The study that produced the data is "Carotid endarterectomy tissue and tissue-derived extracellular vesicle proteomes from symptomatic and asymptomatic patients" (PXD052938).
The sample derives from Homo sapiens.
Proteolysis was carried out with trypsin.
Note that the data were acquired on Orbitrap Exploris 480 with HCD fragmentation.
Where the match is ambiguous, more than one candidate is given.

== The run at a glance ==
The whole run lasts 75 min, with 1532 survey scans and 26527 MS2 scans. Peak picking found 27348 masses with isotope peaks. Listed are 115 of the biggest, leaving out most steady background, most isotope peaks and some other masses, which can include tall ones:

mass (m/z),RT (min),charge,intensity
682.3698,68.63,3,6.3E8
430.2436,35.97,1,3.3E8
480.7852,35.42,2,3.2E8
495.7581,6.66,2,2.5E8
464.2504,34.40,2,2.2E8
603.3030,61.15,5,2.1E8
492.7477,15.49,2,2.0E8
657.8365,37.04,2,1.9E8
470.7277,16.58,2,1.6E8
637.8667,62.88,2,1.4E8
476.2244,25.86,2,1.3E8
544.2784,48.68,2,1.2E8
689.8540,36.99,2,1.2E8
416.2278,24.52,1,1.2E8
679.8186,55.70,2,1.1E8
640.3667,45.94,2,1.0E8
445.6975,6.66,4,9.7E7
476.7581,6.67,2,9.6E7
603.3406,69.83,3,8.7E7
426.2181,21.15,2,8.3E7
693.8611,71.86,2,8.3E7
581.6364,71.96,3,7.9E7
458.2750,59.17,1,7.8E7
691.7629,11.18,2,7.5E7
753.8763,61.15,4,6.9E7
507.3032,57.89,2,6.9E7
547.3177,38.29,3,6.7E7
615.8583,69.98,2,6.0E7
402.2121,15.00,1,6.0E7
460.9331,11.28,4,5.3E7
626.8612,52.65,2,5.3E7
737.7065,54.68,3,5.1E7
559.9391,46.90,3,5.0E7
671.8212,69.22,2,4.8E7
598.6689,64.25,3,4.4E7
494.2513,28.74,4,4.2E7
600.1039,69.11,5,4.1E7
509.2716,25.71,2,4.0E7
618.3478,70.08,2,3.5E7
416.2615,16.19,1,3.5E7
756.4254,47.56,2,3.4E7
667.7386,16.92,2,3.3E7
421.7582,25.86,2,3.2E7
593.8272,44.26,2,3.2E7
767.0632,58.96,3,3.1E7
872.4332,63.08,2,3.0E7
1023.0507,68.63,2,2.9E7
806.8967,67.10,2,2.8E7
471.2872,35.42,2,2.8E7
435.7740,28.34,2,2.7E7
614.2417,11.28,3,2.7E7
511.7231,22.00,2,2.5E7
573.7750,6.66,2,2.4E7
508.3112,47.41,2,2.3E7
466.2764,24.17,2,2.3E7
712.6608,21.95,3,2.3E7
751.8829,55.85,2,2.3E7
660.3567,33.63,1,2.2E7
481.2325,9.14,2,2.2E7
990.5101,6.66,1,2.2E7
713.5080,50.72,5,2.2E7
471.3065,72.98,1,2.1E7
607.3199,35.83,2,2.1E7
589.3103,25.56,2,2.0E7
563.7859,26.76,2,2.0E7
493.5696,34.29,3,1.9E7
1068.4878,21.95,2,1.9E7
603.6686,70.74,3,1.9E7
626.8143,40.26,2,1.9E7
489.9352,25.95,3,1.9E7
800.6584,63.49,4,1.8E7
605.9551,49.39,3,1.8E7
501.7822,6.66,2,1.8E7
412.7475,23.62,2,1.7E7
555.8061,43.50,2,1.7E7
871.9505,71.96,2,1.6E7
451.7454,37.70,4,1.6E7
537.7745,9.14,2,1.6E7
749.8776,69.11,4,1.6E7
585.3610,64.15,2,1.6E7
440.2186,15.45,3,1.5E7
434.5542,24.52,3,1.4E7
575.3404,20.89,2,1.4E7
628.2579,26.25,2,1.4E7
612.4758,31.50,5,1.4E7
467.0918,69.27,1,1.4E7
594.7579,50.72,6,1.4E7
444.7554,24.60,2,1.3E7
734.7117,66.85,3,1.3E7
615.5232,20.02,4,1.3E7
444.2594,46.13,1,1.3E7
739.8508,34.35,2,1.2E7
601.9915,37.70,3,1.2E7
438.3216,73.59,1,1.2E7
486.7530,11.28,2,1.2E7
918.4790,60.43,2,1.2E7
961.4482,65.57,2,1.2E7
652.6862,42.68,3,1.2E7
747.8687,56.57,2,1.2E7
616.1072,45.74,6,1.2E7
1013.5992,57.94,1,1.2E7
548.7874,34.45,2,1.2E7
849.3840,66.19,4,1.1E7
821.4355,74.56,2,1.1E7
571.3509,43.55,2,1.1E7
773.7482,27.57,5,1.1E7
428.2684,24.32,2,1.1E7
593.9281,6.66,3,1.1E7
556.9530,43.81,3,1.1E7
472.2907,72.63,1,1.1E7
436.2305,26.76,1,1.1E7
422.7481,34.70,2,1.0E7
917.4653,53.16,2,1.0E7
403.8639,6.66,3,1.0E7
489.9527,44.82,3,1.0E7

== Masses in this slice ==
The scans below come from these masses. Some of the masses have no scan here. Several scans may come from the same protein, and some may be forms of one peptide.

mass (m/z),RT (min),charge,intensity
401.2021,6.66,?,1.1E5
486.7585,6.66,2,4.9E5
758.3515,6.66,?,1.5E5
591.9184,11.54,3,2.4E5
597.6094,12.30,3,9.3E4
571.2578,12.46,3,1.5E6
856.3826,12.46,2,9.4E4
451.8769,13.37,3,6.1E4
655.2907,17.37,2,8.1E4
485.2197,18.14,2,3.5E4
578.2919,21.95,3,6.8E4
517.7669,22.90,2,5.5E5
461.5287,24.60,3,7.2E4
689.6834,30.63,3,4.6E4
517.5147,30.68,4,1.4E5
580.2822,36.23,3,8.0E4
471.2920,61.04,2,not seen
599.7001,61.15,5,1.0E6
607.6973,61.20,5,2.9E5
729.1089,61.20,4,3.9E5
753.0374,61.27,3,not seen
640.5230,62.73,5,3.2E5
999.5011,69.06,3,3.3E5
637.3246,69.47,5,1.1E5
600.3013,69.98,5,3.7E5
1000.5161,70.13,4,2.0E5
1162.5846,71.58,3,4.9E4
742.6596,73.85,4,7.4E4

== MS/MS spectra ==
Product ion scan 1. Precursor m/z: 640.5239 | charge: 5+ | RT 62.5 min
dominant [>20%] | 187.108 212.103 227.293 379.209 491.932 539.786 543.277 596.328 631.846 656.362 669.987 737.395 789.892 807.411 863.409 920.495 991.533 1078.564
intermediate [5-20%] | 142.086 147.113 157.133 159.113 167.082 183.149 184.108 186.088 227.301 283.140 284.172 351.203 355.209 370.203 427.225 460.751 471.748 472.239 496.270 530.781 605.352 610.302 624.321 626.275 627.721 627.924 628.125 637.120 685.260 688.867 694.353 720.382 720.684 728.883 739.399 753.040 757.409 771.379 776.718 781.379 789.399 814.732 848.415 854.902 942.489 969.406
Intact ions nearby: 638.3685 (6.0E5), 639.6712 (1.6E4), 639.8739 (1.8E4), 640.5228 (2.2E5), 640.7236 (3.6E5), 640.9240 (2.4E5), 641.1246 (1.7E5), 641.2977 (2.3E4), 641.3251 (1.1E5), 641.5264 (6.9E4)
Explained peaks: 147.113 = y1+ +K, 284.172 = y2+ +H, 355.209 = y3+ +A, 605.352 = y5+ +LH, 720.382 = y6+ +D, 807.411 = y7+ +S, 920.495 = y8+ +L, 460.751 = y8++, 991.533 = y9+ +A, 496.270 = y9++, 1078.564 = y10+ +S, 539.786 = y10++, 596.328 = y11++ +L, 631.846 = y12++ +A, 688.867 = y13++ +N, 737.395 = y14++ +P, 491.932 = y14+++, 753.040 = y21+++, 776.718 = y22+++ +A, 814.732 = y23+++ +N, 848.415 = y24+++ +T, 472.239 = b4+, 543.277 = b5+ +A, 656.362 = b6+ +L, 757.409 = b7+ +T, 379.209 = b7++, 942.489 = b9+ +NA, 471.748 = b9++, 789.892 = b15++, 863.409 = b16++ +M(ox), 669.987 = b19+++ +PNA, 789.399 = y7-H2O+, 530.781 = y10-H2O++, 728.883 = y14-NH3++, 739.399 = b7-H2O+, 370.203 = b7-H2O++, 427.225 = b8-H2O++, 781.379 = b15-NH3++, 854.902 = b16-NH3++, 159.113 = a1+, 627.721 = precursor-CH4SO^5, 637.120 = precursor-NH3^5, 184.108 = internal PN-CO, 186.088 = internal NA, 212.103 = internal PN, 283.140 = internal PNA, 627.924 = precursor-CH4SO^5 13C, 628.125 = precursor-CH4SO^5 13C2
Possible peptides: {"K(cm)VADALTNAVAHVDDM(ox)PNALSALSDLHAHK": "65%", "(cm)-KVADALTNAVAHVDDM(ox)PNALSALSDLHAHK": "5%", "something else": "30%"}
Localization is not certain.

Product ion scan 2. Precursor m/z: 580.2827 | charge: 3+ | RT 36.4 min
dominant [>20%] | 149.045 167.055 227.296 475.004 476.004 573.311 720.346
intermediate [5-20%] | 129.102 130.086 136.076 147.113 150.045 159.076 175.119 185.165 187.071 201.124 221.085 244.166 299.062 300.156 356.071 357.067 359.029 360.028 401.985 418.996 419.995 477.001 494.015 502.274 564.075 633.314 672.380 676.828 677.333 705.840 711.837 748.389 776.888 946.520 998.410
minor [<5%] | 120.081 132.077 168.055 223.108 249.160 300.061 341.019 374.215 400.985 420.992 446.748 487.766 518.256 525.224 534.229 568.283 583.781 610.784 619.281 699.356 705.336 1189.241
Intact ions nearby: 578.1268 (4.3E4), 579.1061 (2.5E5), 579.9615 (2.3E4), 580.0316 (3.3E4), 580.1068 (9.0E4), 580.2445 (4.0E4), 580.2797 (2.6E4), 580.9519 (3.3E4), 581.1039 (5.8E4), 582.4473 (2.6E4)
Explained peaks: 175.119 = y1+ +R, 374.215 = y3+ +QA, 502.274 = y4+ +Q, 573.311 = y5+ +A, 672.380 = y6+ +V, 583.781 = y10++, 633.314 = y11++ +V, 676.828 = y12++ +S, 720.346 = y13++ +S, 776.888 = y14++ +L, 187.071 = b2+ +DA, 300.156 = b3+ +L, 711.837 = y13-NH3++, 159.076 = a2+, 677.333 = y12++ 13C
Possible peptides: {"DALSSVQESQVAQQAR + a sodium ion in place of a proton (+21.982 Da) (site open)": "90%"}

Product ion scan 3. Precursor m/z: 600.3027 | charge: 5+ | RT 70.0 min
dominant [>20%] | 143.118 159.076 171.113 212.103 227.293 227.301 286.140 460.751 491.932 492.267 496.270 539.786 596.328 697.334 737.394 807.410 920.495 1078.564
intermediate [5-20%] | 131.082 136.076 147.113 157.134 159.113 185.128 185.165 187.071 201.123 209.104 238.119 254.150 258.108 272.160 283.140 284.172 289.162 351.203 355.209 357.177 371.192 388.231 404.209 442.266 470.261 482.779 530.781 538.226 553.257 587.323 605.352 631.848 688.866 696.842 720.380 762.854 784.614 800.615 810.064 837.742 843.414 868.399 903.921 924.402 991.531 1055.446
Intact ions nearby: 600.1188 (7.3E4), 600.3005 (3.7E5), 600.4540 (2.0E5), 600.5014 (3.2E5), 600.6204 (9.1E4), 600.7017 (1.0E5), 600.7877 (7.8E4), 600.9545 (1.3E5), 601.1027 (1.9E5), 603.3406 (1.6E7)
Explained peaks: 147.113 = y1+ +K, 284.172 = y2+ +H, 355.209 = y3+ +A, 492.267 = y4+ +H, 605.352 = y5+ +L, 720.380 = y6+ +D, 807.410 = y7+ +S, 404.209 = y7++, 920.495 = y8+ +L, 460.751 = y8++, 991.531 = y9+ +A, 496.270 = y9++, 1078.564 = y10+ +S, 539.786 = y10++, 596.328 = y11++ +L, 631.848 = y12++ +A, 688.866 = y13++ +N, 737.394 = y14++ +P, 491.932 = y14+++, 843.414 = y24+++, 171.113 = b2+ +VA, 286.140 = b3+ +D, 357.177 = b4+ +A, 470.261 = b5+ +L, 697.334 = b14++, 762.854 = b15++ +M, 868.399 = b17++ +PN, 903.921 = b18++ +A, 530.781 = y10-H2O++, 587.323 = y11-H2O++, 143.118 = a2+, 442.266 = a5+, 131.082 = internal SA-CO, 157.134 = internal AL-CO, 159.076 = internal SA, 185.128 = internal AL, 187.071 = internal AD, 201.123 = internal LS, 209.104 = internal AH, 212.103 = internal PN, 254.150 = internal ALS-H2O, 258.108 = internal ADA, 272.160 = internal ALS, 283.140 = internal PNA, 371.192 = internal ADAL
Possible peptides: {"VADALTN(deam)AVAHVDDMPNALSALSDLHAHK": "80%", "something else": "20%"}

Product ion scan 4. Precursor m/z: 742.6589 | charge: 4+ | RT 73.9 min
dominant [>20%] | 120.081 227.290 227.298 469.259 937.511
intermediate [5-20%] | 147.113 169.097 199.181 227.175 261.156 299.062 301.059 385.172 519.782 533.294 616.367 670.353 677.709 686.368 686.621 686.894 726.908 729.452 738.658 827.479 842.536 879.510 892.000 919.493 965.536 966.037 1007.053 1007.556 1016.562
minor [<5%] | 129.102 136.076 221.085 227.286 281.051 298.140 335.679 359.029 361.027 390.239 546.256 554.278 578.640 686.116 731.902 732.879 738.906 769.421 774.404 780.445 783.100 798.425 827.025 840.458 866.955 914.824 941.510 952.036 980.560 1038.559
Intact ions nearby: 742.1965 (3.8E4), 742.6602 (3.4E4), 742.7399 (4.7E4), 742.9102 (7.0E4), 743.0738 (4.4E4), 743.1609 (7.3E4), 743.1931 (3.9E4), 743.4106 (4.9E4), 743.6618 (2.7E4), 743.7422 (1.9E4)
Explained peaks: 147.113 = y1+ +K, 533.294 = y5+, 670.353 = y6+ +H, 335.679 = y6++, 769.421 = y7+ +V, 840.458 = y8+ +A, 937.511 = y9+ +P, 469.259 = y9++, 1038.559 = y10+ +T, 519.782 = y10++, 798.425 = y15++, 866.955 = y16++ +H, 686.116 = y26++++, 227.175 = b2+ +LL, 554.278 = b5+ +SHC, 780.445 = b7+ +LL, 879.510 = b8+ +V, 980.560 = b9+ +T, 686.894 = b13++, 827.479 = b16++ +LPA, 892.000 = b17++ +E, 965.536 = b18++ +F, 677.709 = b19+++ +T, 129.102 = y1-H2O+, 919.493 = y9-H2O+, 732.879 = y14-H2O++, 1007.053 = b19-H2O++, 199.181 = a2+, 169.097 = internal PA, 298.140 = internal PAE, 546.256 = internal PAEFT, 120.081 = imm. F, 686.368 = y26++++ 13C, 686.621 = y26++++ 13C2, 966.037 = b18++ 13C, 1007.556 = b19-H2O++ 13C
Possible peptides: {"LLSHCLLVTLAAHLPAEFTPAVHASLDK": "99%"}

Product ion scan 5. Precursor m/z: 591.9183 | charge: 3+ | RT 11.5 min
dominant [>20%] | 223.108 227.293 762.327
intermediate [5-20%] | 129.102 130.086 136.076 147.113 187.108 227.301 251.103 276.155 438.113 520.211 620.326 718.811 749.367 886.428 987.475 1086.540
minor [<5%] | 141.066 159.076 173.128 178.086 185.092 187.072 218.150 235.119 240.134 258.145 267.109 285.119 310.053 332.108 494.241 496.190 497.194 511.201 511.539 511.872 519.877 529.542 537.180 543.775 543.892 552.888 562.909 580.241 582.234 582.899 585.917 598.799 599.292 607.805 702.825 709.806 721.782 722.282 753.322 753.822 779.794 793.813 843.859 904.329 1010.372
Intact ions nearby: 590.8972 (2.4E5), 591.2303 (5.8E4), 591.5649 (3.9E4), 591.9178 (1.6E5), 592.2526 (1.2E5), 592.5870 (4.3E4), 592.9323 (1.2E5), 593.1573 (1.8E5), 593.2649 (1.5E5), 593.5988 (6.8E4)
Explained peaks: 147.113 = y1+ +K, 276.155 = y2+ +E, 620.326 = y6+, 749.367 = y7+ +E, 886.428 = y8+ +H, 987.475 = y9+ +T, 494.241 = y9++, 1086.540 = y10+ +V, 543.775 = y10++, 607.805 = y11++ +Q, 718.811 = y12++ +C(cys), 762.327 = y13++ +S, 843.859 = y14++ +Y, 562.909 = y14+++, 251.103 = b2+ +SY, 129.102 = y1-H2O+, 130.086 = y1-NH3+, 258.145 = y2-H2O+, 598.799 = y11-H2O++, 599.292 = y11-NH3++, 709.806 = y12-H2O++, 753.322 = y13-H2O++, 223.108 = a2+, 585.917 = precursor-H2O+++, 159.076 = internal EG-CO, 187.072 = internal EG, 267.109 = internal HE, 310.053 = internal SC(cys), 438.113 = internal SC(cys)Q, 537.180 = internal SC(cys)QV, 136.076 = imm. Y, 753.822 = y13-H2O++ 13C
Possible peptides: {"SYSC(cys)QVTHEGSTVEK": "90%"}

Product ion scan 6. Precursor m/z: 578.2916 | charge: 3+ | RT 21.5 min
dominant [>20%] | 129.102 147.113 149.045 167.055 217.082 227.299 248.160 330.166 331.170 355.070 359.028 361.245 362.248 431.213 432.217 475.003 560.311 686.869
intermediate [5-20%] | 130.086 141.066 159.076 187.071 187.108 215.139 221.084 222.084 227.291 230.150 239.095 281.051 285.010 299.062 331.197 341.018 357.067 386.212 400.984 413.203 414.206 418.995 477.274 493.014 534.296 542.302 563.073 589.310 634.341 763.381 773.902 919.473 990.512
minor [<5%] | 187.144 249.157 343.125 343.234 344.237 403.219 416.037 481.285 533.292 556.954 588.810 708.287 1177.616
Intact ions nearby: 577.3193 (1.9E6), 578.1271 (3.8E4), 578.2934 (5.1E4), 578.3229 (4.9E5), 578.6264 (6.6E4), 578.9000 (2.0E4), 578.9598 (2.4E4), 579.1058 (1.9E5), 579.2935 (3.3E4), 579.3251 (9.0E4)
Explained peaks: 147.113 = y1+ +K, 331.197 = y3+ +PS, 533.292 = y5+ +TT, 634.341 = y6+ +T, 763.381 = y7+ +E, 919.473 = y9+ +GV, 990.512 = y10+ +A, 588.810 = y11++ +K(cm), 686.869 = y13++ +PV, 773.902 = y15++ +SS, 187.071 = b2+ +AD, 129.102 = y1-H2O+, 130.086 = y1-NH3+, 343.125 = b4-H2O+, 159.076 = a2+, 589.310 = y11++ 13C
Possible peptides: {"ADSSPVK(cm)AGVETTTPSK": "40%", "something else": "60%"}

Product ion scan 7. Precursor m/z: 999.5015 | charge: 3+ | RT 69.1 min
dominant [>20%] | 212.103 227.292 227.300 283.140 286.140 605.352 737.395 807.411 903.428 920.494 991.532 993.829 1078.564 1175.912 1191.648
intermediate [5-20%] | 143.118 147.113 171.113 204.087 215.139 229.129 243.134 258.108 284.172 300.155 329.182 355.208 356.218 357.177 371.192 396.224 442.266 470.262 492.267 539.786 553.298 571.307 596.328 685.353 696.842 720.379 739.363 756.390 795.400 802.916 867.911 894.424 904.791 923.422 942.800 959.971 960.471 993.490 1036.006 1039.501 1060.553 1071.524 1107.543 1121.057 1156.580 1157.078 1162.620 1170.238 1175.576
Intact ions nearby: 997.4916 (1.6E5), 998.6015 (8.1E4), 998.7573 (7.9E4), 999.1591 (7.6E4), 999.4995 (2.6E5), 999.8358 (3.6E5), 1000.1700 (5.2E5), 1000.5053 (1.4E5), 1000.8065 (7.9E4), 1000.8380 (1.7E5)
Explained peaks: 147.113 = y1+ +K, 284.172 = y2+ +H, 355.208 = y3+ +A, 492.267 = y4+ +H, 605.352 = y5+ +L, 720.379 = y6+ +D, 807.411 = y7+ +S, 920.494 = y8+ +L, 991.532 = y9+ +A, 1078.564 = y10+ +S, 539.786 = y10++, 1191.648 = y11+ +L, 596.328 = y11++, 737.395 = y14++ +PNA, 802.916 = y15++ +M, 1036.006 = y19++, 1071.524 = y20++ +A, 1121.057 = y21++ +V, 1156.580 = y22++ +A, 942.800 = y27+++, 171.113 = b2+ +VA, 286.140 = b3+ +D, 357.177 = b4+ +A, 470.262 = b5+ +L, 571.307 = b6+ +T, 685.353 = b7+ +N, 756.390 = b8+ +A, 1162.620 = b12+, 696.842 = b14++ +DD, 867.911 = b17++ +MPN, 903.428 = b18++ +A, 959.971 = b19++ +L, 1060.553 = y10-H2O+, 553.298 = b6-H2O+, 739.363 = b8-NH3+, 894.424 = b18-H2O++, 143.118 = a2+, 329.182 = a4+, 442.266 = a5+, 993.490 = precursor-H2O+++, 993.829 = precursor-NH3+++, 212.103 = internal PN, 215.139 = internal LT, 258.108 = internal ADA, 283.140 = internal PNA, 300.155 = internal DAL, 371.192 = internal ADAL, 396.224 = internal PNAL, 960.471 = b19++ 13C, 1157.078 = y22++ 13C
Possible peptides: {"VADALTNAVAHVDDMPNALSALSDLHAHK": "99%"}

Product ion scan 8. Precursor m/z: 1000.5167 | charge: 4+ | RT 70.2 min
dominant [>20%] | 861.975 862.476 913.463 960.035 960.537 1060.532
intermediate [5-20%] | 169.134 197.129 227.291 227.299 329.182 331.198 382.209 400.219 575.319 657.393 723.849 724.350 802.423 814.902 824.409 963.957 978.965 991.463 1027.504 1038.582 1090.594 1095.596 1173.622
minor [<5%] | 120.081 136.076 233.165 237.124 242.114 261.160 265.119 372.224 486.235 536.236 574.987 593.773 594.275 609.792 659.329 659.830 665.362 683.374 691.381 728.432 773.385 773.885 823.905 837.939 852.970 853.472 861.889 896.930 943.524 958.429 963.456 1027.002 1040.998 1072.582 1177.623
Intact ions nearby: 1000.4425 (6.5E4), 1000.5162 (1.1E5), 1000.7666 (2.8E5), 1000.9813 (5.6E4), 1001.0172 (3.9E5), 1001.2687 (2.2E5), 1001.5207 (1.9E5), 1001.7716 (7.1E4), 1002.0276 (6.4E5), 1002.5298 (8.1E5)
Explained peaks: 331.198 = y3+ +PSK, 657.393 = y6+ +PTK, 728.432 = y7+ +A, 861.975 = y17++, 574.987 = y17+++, 960.035 = y19++ +PV, 1095.596 = y22++ +DGV, 261.160 = b2+ +FL, 609.792 = b10++, 659.329 = b11++ +V, 723.849 = b12++ +E, 773.385 = b13++ +V, 823.905 = b14++ +T, 991.463 = b17++ +YDG, 1040.998 = b18++ +V, 852.970 = y17-H2O++, 814.902 = b14-H2O++, 896.930 = b15-NH3++, 233.165 = a2+, 242.114 = internal PGS, 486.235 = internal PGSPF, 120.081 = imm. F, 136.076 = imm. Y, 659.830 = b11++ 13C, 724.350 = b12++ 13C, 773.885 = b13++ 13C, 824.409 = b14++ 13C, 853.472 = y17-H2O++ 13C, 862.476 = y17++ 13C, 960.537 = y19++ 13C
Possible peptides: {"FLPREEGPYEVEVTYDGVPVPGSPFPLEAVAPTKPSK": "90%"}

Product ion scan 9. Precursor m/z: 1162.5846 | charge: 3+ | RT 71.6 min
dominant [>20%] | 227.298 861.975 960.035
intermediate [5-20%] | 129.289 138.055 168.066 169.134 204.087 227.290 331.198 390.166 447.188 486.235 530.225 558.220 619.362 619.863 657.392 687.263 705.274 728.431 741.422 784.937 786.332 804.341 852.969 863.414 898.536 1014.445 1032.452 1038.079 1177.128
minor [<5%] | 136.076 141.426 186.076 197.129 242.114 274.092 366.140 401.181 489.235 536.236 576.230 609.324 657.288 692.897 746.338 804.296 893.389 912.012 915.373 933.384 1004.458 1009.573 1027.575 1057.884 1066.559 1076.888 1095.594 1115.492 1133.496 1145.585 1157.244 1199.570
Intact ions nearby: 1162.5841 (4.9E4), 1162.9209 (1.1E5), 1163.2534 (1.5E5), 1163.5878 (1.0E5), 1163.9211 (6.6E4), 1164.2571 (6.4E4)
Relative to scan 8, this peptide measures about 513.31 Da lighter. Shared peaks include scan 8's y3+, y6+, y7+, y17++, y19++ and y22++.
Explained peaks: 331.198 = y3+ +PSK, 657.392 = y6+ +PTK, 728.431 = y7+ +A, 898.536 = y9+ +AV, 1027.575 = y10+ +E, 619.362 = y12++ +PL, 692.897 = y13++ +F, 741.422 = y14++ +P, 784.937 = y15++ +S, 861.975 = y17++ +PG, 960.035 = y19++ +PV, 1009.573 = y20++ +V, 1038.079 = y21++ +G, 1095.594 = y22++ +D, 1177.128 = y23++ +Y, 576.230 = b5+, 705.274 = b6+ +E, 804.341 = b7+ +V, 933.384 = b8+ +E, 1032.452 = b9+ +V, 1133.496 = b10+ +T, 852.969 = y17-H2O++, 558.220 = b5-H2O+, 687.263 = b6-H2O+, 786.332 = b7-H2O+, 915.373 = b8-H2O+, 1014.445 = b9-H2O+, 1115.492 = b10-H2O+, 1004.458 = a9+, 169.134 = internal VP-CO, 197.129 = internal VP, 242.114 = internal PGS, 390.166 = internal PYE, 447.188 = internal EGPY, 486.235 = internal PGSPF, 489.235 = internal PYEV, 136.076 = imm. Y, 619.863 = y12++ 13C
Possible peptides: {"EEGPYEVEVTYDGVPVPGSPFPLEAVAPTKPSK": "99%"}

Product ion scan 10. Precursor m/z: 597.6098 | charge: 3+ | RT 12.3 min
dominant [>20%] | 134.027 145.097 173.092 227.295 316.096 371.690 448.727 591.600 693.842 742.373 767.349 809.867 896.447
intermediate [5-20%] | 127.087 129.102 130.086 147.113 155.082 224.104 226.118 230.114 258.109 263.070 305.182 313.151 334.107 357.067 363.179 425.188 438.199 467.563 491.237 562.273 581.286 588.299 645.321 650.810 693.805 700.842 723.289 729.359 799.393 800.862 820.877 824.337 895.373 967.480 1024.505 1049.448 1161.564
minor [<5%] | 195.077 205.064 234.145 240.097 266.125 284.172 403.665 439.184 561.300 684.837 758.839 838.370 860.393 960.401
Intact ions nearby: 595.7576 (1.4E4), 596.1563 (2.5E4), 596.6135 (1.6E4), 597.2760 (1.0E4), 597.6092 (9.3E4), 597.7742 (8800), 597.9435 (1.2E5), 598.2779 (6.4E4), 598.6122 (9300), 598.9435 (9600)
Explained peaks: -
Possible peptides: no reliable match

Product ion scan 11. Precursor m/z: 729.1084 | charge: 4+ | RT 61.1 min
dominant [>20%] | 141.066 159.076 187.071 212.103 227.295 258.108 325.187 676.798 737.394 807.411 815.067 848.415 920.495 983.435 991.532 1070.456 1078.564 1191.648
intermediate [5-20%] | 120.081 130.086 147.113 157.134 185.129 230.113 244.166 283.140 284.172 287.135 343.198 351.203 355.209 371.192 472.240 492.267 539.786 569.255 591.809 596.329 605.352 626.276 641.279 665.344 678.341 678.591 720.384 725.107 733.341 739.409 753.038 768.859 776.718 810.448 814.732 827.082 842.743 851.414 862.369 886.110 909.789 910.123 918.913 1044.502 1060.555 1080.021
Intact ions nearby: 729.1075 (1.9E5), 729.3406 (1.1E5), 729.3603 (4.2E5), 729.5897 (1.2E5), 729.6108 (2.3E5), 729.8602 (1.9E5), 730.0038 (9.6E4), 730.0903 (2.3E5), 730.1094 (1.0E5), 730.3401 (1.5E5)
Against scan 7, the neutral mass is about 83.08 Da lighter. Recurring here: scan 7's y7+, y8+, y9+, y10+, y10++, y11+, y11++ and y14++.
Explained peaks: 147.113 = y1+ +K, 284.172 = y2+ +H, 355.209 = y3+ +A, 492.267 = y4+ +H, 605.352 = y5+ +L, 720.384 = y6+ +D, 807.411 = y7+ +S, 920.495 = y8+ +L, 991.532 = y9+ +A, 1078.564 = y10+ +S, 539.786 = y10++, 1191.648 = y11+ +L, 596.329 = y11++, 737.394 = y14++ +PNA, 753.038 = y21+++, 776.718 = y22+++ +A, 814.732 = y23+++ +N, 848.415 = y24+++ +T, 886.110 = y25+++ +L, 909.789 = y26+++ +A, 187.071 = b2+ +AD, 258.108 = b3+ +A, 371.192 = b4+ +L, 472.240 = b5+ +T, 130.086 = y1-NH3+, 1060.555 = y10-H2O+, 569.255 = b6-NH3+, 159.076 = a2+, 230.113 = a3+, 343.198 = a4+, 157.134 = internal AL-CO, 185.129 = internal AL, 212.103 = internal PN, 283.140 = internal PNA, 287.135 = internal TNA, 815.067 = y23+++ 13C, 910.123 = y26+++ 13C
Possible peptides: {"ADALTNAVAHVDDM(ox)PNALSALSDLHAHK": "95%"}

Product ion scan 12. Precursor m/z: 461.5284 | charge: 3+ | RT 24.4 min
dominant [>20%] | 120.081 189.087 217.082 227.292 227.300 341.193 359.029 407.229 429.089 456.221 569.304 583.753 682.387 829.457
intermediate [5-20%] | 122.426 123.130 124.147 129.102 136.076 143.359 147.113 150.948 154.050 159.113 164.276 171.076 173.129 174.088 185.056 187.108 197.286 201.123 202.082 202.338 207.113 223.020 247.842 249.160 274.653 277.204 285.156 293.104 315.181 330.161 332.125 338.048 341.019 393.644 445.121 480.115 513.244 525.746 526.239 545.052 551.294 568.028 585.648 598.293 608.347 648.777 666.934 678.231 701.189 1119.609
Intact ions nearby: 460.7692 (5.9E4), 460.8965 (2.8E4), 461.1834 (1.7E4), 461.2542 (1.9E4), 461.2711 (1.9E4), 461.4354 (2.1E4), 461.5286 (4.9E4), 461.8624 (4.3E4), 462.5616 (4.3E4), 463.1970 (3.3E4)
Explained peaks: 147.113 = y1+ +K, 341.193 = y3+ +HG, 456.221 = y4+ +D, 569.304 = y5+ +L, 285.156 = y5++, 682.387 = y6+ +I, 829.457 = y7+ +F, 526.239 = y8++ +C(cys), 583.753 = y9++ +D, 217.082 = b2+ +SE, 701.189 = b5+ +DC(cys)F, 129.102 = y1-H2O+, 187.108 = y2-NH3+, 551.294 = y5-H2O+, 189.087 = a2+, 120.081 = imm. F
Possible peptides: {"SEDC(cys)FILDHGK": "90%"}

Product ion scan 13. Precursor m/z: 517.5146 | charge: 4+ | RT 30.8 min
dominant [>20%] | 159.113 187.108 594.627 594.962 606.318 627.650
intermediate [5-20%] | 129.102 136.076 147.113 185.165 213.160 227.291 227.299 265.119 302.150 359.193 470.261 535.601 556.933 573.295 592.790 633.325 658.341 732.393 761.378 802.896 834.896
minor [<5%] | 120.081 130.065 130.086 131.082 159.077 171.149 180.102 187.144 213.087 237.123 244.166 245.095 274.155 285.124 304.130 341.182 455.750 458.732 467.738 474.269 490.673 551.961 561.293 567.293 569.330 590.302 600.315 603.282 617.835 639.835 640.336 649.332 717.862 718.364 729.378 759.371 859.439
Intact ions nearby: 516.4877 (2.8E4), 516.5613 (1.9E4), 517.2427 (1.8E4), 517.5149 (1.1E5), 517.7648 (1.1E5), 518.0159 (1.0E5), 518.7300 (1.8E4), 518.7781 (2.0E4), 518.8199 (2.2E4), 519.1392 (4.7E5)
Explained peaks: 147.113 = y1+ +K, 359.193 = y3+ +PD, 180.102 = y3++, 603.282 = y5+ +PM(ox), 759.371 = y7+ +GV, 592.790 = y11++, 649.332 = y12++ +L, 717.862 = y13++ +H, 761.378 = y14++ +S, 834.896 = y15++ +M(ox), 556.933 = y15+++, 594.627 = y16+++ +L, 627.650 = y17+++ +V, 187.108 = b2+ +SV, 633.325 = b6+, 129.102 = y1-H2O+, 130.086 = y1-NH3+, 341.182 = y3-H2O+, 729.378 = y14-CH4SO++, 802.896 = y15-CH4SO++, 569.330 = b6-CH4SO+, 159.113 = a2+, 185.165 = internal VL-CO, 213.087 = internal PD, 213.160 = internal VL, 245.095 = internal PM(ox), 594.962 = y16+++ 13C, 718.364 = y13++ 13C
Possible peptides: {"SVVLM(ox)SHLGRPDGVPM(ox)PDK": "99%"}

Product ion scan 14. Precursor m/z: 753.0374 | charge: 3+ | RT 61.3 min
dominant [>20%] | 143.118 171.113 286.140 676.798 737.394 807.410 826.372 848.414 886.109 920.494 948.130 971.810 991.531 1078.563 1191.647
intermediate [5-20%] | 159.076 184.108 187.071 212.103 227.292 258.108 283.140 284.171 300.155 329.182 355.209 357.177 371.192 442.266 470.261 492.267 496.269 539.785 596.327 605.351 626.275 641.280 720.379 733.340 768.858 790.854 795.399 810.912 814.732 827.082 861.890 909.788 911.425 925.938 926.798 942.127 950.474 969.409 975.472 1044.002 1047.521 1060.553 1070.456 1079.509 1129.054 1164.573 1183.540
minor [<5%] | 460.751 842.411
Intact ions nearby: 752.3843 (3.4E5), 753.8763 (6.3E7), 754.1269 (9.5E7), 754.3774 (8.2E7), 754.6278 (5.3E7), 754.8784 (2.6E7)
Relative to scan 11, this peptide measures about 656.31 Da lighter. The peaks in common include that scan's y7+, y8+, y9+, y10+, y10++, y11+, y11++ and y14++.
Explained peaks: 284.171 = y2+ +HK, 355.209 = y3+ +A, 492.267 = y4+ +H, 605.351 = y5+ +L, 720.379 = y6+ +D, 807.410 = y7+ +S, 920.494 = y8+ +L, 460.751 = y8++, 991.531 = y9+ +A, 496.269 = y9++, 1078.563 = y10+ +S, 539.785 = y10++, 1191.647 = y11+ +L, 596.327 = y11++, 737.394 = y14++ +PNA, 810.912 = y15++ +M(ox), 925.938 = y17++ +DD, 975.472 = y18++ +V, 1044.002 = y19++ +H, 171.113 = b2+ +VA, 1060.553 = y10-H2O+, 143.118 = a2+, 1129.054 = precursor++, 159.076 = internal SA, 184.108 = internal PN-CO, 212.103 = internal PN, 283.140 = internal PNA
Possible peptides: {"VAHVDDM(ox)PNALSALSDLHAHK": "99%"}

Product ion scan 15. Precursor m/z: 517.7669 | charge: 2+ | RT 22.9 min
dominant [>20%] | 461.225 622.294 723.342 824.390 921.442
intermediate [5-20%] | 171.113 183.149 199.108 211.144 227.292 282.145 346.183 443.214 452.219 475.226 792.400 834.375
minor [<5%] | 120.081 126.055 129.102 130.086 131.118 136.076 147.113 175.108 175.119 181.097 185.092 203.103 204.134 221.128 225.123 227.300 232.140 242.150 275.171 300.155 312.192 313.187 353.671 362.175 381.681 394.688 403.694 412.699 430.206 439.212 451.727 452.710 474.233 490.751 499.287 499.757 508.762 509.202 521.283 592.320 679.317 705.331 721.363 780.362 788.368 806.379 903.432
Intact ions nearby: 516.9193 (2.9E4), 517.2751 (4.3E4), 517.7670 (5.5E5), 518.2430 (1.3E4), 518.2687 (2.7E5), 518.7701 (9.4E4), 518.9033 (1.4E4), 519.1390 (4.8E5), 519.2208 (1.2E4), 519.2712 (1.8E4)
Explained peaks: 175.119 = y1+ +R, 232.140 = y2+ +G, 346.183 = y3+ +N, 475.226 = y4+ +E, 622.294 = y5+ +F, 723.342 = y6+ +T, 362.175 = y6++, 824.390 = y7+ +T, 412.699 = y7++, 921.442 = y8+ +P, 461.225 = y8++, 211.144 = b2+ +IP, 312.192 = b3+ +T, 705.331 = y6-H2O+, 806.379 = y7-H2O+, 403.694 = y7-H2O++, 903.432 = y8-H2O+, 452.219 = y8-H2O++, 452.710 = y8-NH3++, 183.149 = a2+, 508.762 = precursor-H2O++, 171.113 = internal PT-CO, 175.108 = internal TT-CO, 181.097 = internal PT-H2O, 185.092 = internal TT-H2O, 199.108 = internal PT, 203.103 = internal TT, 282.145 = internal PTT-H2O, 300.155 = internal PTT, 120.081 = imm. F
Possible peptides: {"IPTTFENGR": "99%"}

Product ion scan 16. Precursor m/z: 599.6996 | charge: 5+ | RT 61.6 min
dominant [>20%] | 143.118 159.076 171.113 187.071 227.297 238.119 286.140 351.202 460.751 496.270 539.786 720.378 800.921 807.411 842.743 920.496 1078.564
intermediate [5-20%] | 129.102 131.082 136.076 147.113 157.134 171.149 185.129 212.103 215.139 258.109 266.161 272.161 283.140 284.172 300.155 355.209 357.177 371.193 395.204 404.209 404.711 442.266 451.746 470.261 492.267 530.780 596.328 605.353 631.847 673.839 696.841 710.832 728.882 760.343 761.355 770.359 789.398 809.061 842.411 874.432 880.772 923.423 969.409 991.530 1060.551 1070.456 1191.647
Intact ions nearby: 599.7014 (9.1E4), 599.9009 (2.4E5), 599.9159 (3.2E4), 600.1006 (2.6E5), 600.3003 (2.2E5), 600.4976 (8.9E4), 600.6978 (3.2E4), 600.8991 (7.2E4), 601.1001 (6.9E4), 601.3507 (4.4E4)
Explained peaks: -
Possible peptides: no confident match

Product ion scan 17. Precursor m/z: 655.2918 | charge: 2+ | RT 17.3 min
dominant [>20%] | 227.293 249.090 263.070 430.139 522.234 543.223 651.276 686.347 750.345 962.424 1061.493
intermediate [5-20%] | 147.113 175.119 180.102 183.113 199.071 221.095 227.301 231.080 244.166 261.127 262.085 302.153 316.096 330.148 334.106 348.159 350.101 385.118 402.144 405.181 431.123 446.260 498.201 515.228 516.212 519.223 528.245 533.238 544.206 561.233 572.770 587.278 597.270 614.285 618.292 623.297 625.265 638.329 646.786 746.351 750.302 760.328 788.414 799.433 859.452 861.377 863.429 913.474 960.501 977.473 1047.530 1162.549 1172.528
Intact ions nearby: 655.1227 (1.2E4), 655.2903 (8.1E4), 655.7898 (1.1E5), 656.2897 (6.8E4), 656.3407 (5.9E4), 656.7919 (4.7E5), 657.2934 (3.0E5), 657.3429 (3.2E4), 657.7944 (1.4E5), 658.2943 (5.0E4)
Explained peaks: 147.113 = y1+ +K, 244.166 = y2+ +P, 519.223 = y4+ +N(deam)C(cam), 618.292 = y5+ +V, 746.351 = y6+ +Q, 861.377 = y7+ +D, 962.424 = y8+ +T, 1061.493 = y9+ +V, 1162.549 = y10+ +T, 249.090 = b2+ +M(ox)T, 348.159 = b3+ +V, 572.770 = y10-H2O++, 231.080 = b2-H2O+, 330.148 = b3-H2O+, 221.095 = a2+, 623.297 = precursor-CH4SO++
Possible peptides: {"M(ox)TVTDQVN(deam)C(cam)PK": "98%"}

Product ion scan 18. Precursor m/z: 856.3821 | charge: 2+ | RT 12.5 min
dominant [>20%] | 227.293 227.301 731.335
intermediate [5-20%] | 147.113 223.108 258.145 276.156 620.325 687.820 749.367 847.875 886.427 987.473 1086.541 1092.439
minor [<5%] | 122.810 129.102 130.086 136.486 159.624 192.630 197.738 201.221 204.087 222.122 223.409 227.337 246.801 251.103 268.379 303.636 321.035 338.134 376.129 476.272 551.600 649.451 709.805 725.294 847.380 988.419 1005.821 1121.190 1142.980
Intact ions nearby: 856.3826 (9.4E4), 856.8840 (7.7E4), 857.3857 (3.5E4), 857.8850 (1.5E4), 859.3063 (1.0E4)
Compared with scan 5, this peptide measures about 61.98 Da lighter. Shared peaks include that scan's b2+, y1+, y2+, y6+, y7+, y8+, y9+ and y10+. Shifted by that mass, divided by the ion's charge: scan 5's y12++ to 687.820, y13++ to 731.335.
Explained peaks: 147.113 = y1+ +K, 276.156 = y2+ +E, 476.272 = y4+ +TV, 620.325 = y6+ +GS, 749.367 = y7+ +E, 886.427 = y8+ +H, 987.473 = y9+ +T, 1086.541 = y10+ +V, 687.820 = y12++ +C(cam)Q, 731.335 = y13++ +S, 251.103 = b2+ +SY, 338.134 = b3+ +S, 725.294 = b6+ +C(cam)QV, 1092.439 = b9+ +THE, 129.102 = y1-H2O+, 130.086 = y1-NH3+, 258.145 = y2-H2O+, 709.805 = b13-H2O++, 223.108 = a2+, 847.380 = precursor-H2O++, 847.875 = precursor-NH3++, 376.129 = internal SC(cam)Q
Possible peptides: {"SYSC(cam)QVTHEGSTVEK": "99%"}

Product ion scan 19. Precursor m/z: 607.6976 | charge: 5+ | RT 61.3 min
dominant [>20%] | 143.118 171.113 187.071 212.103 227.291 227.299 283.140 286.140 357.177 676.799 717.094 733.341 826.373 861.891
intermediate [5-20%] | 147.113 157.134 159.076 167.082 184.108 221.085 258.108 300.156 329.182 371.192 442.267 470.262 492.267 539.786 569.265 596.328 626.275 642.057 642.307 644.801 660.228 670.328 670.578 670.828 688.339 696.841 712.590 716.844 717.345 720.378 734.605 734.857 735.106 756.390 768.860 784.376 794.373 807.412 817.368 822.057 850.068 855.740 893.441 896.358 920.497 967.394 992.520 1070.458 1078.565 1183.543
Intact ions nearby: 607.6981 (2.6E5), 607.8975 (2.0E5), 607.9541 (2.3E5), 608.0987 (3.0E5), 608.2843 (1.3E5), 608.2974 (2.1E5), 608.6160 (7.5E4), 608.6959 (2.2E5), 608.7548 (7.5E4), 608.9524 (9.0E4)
Explained peaks: 147.113 = y1+ +K, 492.267 = y4+ +HAH, 720.378 = y6+ +DL, 807.412 = y7+ +S, 920.497 = y8+ +L, 1078.565 = y10+ +SA, 539.786 = y10++, 596.328 = y11++ +L, 822.057 = y23+++, 855.740 = y24+++ +T, 893.441 = y25+++ +L, 171.113 = b2+ +VA, 286.140 = b3+ +D, 357.177 = b4+ +A, 470.262 = b5+ +L, 756.390 = b8+ +TNA, 143.118 = a2+, 329.182 = a4+, 442.267 = a5+, 258.108 = internal ADA, 283.140 = internal PNA, 300.156 = internal DAL, 371.192 = internal ADAL
Possible peptides: {"VADALTNAVAHVDDM(ox)PNALSALSDLHAHK + a sodium ion in place of a proton (+21.982 Da) (site open)": "35%", "VADALTNAVAHVDDMP(ox)NALSALSDLHAHK, carrying a sodium ion in place of a proton (+21.982 Da) at an undetermined site": "5%", "something else": "60%"}
Localization is not certain.

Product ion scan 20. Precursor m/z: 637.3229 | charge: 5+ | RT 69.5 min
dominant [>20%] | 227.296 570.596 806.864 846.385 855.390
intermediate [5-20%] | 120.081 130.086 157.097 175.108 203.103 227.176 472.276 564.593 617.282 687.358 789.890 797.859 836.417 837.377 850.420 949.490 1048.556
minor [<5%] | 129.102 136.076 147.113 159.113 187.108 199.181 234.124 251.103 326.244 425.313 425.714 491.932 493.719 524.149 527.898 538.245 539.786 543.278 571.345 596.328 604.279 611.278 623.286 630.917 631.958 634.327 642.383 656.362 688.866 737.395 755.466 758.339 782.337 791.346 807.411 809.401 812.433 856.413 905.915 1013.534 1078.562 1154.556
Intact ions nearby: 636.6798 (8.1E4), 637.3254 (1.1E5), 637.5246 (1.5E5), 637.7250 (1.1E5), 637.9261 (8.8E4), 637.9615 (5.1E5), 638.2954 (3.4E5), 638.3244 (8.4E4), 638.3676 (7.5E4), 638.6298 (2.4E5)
Explained peaks: 147.113 = y1+ +K, 807.411 = y7+, 1078.562 = y10+ +SAL, 539.786 = y10++, 596.328 = y11++ +L, 688.866 = y13++ +NA, 737.395 = y14++ +P, 491.932 = y14+++, 809.401 = y23+++, 543.278 = b5+, 656.362 = b6+ +L, 789.890 = b15++, 129.102 = y1-H2O+, 130.086 = y1-NH3+, 159.113 = a1+
Possible peptides: {"K(cm)VADALTNAVAHVDDMPNALSALSDLHAHK": "40%", "something else": "60%"}

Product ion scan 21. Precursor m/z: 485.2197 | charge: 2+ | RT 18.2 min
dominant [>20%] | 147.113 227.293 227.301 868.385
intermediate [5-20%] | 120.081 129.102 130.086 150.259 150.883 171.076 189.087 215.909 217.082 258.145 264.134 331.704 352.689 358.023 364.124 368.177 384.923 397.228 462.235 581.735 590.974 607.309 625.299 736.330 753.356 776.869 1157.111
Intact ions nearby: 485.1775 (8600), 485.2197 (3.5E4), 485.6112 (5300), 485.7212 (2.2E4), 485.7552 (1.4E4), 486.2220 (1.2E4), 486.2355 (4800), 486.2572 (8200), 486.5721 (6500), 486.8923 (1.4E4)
Explained peaks: 147.113 = y1+ +K, 462.235 = y3+ +WE, 625.299 = y4+ +Y, 753.356 = y5+ +Q, 868.385 = y6+ +D, 217.082 = b2+ +TD, 129.102 = y1-H2O+, 130.086 = y1-NH3+, 258.145 = y2-H2O+, 736.330 = y5-NH3+, 368.177 = y5-H2O++, 189.087 = a2+
Possible peptides: {"TDQYWEK": "99%"}

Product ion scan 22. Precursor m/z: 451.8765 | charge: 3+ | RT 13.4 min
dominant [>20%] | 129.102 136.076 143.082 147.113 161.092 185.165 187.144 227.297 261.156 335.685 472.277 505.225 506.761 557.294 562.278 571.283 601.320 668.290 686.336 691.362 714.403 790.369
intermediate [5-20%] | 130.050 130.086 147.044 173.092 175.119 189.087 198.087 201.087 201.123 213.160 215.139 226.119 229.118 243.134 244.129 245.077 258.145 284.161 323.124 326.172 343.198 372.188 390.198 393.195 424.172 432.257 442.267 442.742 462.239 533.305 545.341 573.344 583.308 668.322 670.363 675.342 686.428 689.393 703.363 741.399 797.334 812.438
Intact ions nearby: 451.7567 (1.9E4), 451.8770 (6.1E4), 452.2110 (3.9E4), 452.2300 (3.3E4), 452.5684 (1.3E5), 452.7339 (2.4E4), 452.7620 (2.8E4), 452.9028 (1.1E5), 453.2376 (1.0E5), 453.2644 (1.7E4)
Explained peaks: 147.113 = y1+ +K, 261.156 = y2+ +N, 390.198 = y3+ +E, 505.225 = y4+ +D, 668.290 = y5+ +Y, 797.334 = y6+ +E, 343.198 = b3+ +KVD, 442.267 = b4+ +V, 557.294 = b5+ +D, 686.336 = b6+ +E, 129.102 = y1-H2O+, 130.086 = y1-NH3+, 244.129 = y2-NH3+, 372.188 = y3-H2O+, 326.172 = b3-NH3+, 668.322 = b6-H2O+, 136.076 = imm. Y
Possible peptides: {"KVDVDEYDENK": "99%"}

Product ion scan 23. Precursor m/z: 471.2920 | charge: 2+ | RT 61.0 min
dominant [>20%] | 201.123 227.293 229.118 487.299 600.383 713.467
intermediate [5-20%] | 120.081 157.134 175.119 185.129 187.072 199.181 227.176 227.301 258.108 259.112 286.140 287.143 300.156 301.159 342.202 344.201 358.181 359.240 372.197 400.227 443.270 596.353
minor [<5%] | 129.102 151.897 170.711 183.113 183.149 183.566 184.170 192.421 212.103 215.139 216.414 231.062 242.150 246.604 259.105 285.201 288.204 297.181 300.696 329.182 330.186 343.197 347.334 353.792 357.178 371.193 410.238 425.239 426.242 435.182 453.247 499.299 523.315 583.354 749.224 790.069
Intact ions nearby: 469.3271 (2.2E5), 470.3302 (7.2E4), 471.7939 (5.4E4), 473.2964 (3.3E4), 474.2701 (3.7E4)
Explained peaks: 175.119 = y1+ +R, 288.204 = y2+ +L, 359.240 = y3+ +A, 487.299 = y4+ +Q, 600.383 = y5+ +L, 300.696 = y5++, 713.467 = y6+ +L, 229.118 = b2+ +DL, 342.202 = b3+ +L, 201.123 = a2+, 157.134 = internal AL-CO, 185.129 = internal AL, 199.181 = internal LL-CO, 227.176 = internal LL, 242.150 = internal LQ
Possible peptides: {"DLLLQALR": "99%"}

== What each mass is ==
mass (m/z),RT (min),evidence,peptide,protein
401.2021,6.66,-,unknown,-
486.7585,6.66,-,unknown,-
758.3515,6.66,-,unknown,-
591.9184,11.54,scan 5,SYSC(cys)QVTHEGSTVEK,IGLC2 (or a close relative)
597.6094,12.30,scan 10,unknown,-
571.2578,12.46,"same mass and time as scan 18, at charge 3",SYSC(cam)QVTHEGSTVEK,IGLC2 (or a close relative)
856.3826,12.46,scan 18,SYSC(cam)QVTHEGSTVEK,IGLC2 (or a close relative)
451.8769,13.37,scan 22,KVDVDEYDENK,ARPC5
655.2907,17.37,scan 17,M(ox)TVTDQVN(deam)C(cam)PK,APOD
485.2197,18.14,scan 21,TDQYWEK,CTSB
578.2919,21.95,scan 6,ADSSPVK(cm)AGVETTTPSK (only a guess),"IGLC2 (or a close relative), if the peptide is right"
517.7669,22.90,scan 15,IPTTFENGR,APOD
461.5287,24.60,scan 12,SEDC(cys)FILDHGK,GSN
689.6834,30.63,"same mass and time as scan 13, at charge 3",SVVLM(ox)SHLGRPDGVPM(ox)PDK,PGK1
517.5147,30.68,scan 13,SVVLM(ox)SHLGRPDGVPM(ox)PDK,PGK1
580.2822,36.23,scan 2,"DALSSVQESQVAQQAR and a sodium ion in place of a proton (+21.982 Da), position not fixed by the fragments",APOC3
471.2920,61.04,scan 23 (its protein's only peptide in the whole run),DLLLQALR,PYCARD (rests on one peptide)
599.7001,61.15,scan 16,unknown,-
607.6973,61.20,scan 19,VADALTNAVAHVDDM(ox)PNALSALSDLHAHK with a sodium ion in place of a proton (+21.982 Da) (unlocalised) (only a guess),"HBA1 (or a close relative), if the peptide is right"
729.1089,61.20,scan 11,ADALTNAVAHVDDM(ox)PNALSALSDLHAHK,HBA1 (or a close relative)
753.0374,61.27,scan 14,VAHVDDM(ox)PNALSALSDLHAHK,HBA1 (or a close relative)
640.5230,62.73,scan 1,K(cm)VADALTNAVAHVDDM(ox)PNALSALSDLHAHK (uncertain),"HBA1 (or a close relative), if the peptide is right"
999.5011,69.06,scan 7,VADALTNAVAHVDDMPNALSALSDLHAHK,HBA1 (or a close relative)
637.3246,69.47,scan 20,K(cm)VADALTNAVAHVDDMPNALSALSDLHAHK (only a guess),"HBA1 (or a close relative), if the peptide is right"
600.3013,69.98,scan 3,VADALTN(deam)AVAHVDDMPNALSALSDLHAHK (uncertain),"HBA1 (or a close relative), if the peptide is right"
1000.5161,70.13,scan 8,FLPREEGPYEVEVTYDGVPVPGSPFPLEAVAPTKPSK,FLNA
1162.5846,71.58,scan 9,EEGPYEVEVTYDGVPVPGSPFPLEAVAPTKPSK,FLNA
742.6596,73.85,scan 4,LLSHCLLVTLAAHLPAEFTPAVHASLDK,HBA1 (or a close relative)

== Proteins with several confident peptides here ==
- Scans 4, 7, 11 and 14: 4 peptides of Hemoglobin subunit alpha (HBA1, P69905). These scans cover residues 63-91 and 101-128 of its 142 residues. Scans 1, 3, 19 and 20 may belong here too.
- Scans 8 and 9: 2 peptides of Filamin-A (FLNA, P21333). These scans cover residues 1033-1069 of its 2647 residues.
- Scans 15 and 17: 2 peptides of Apolipoprotein D (APOD, P05090). These scans cover residues 52-60 and 177-187 of its 189 residues.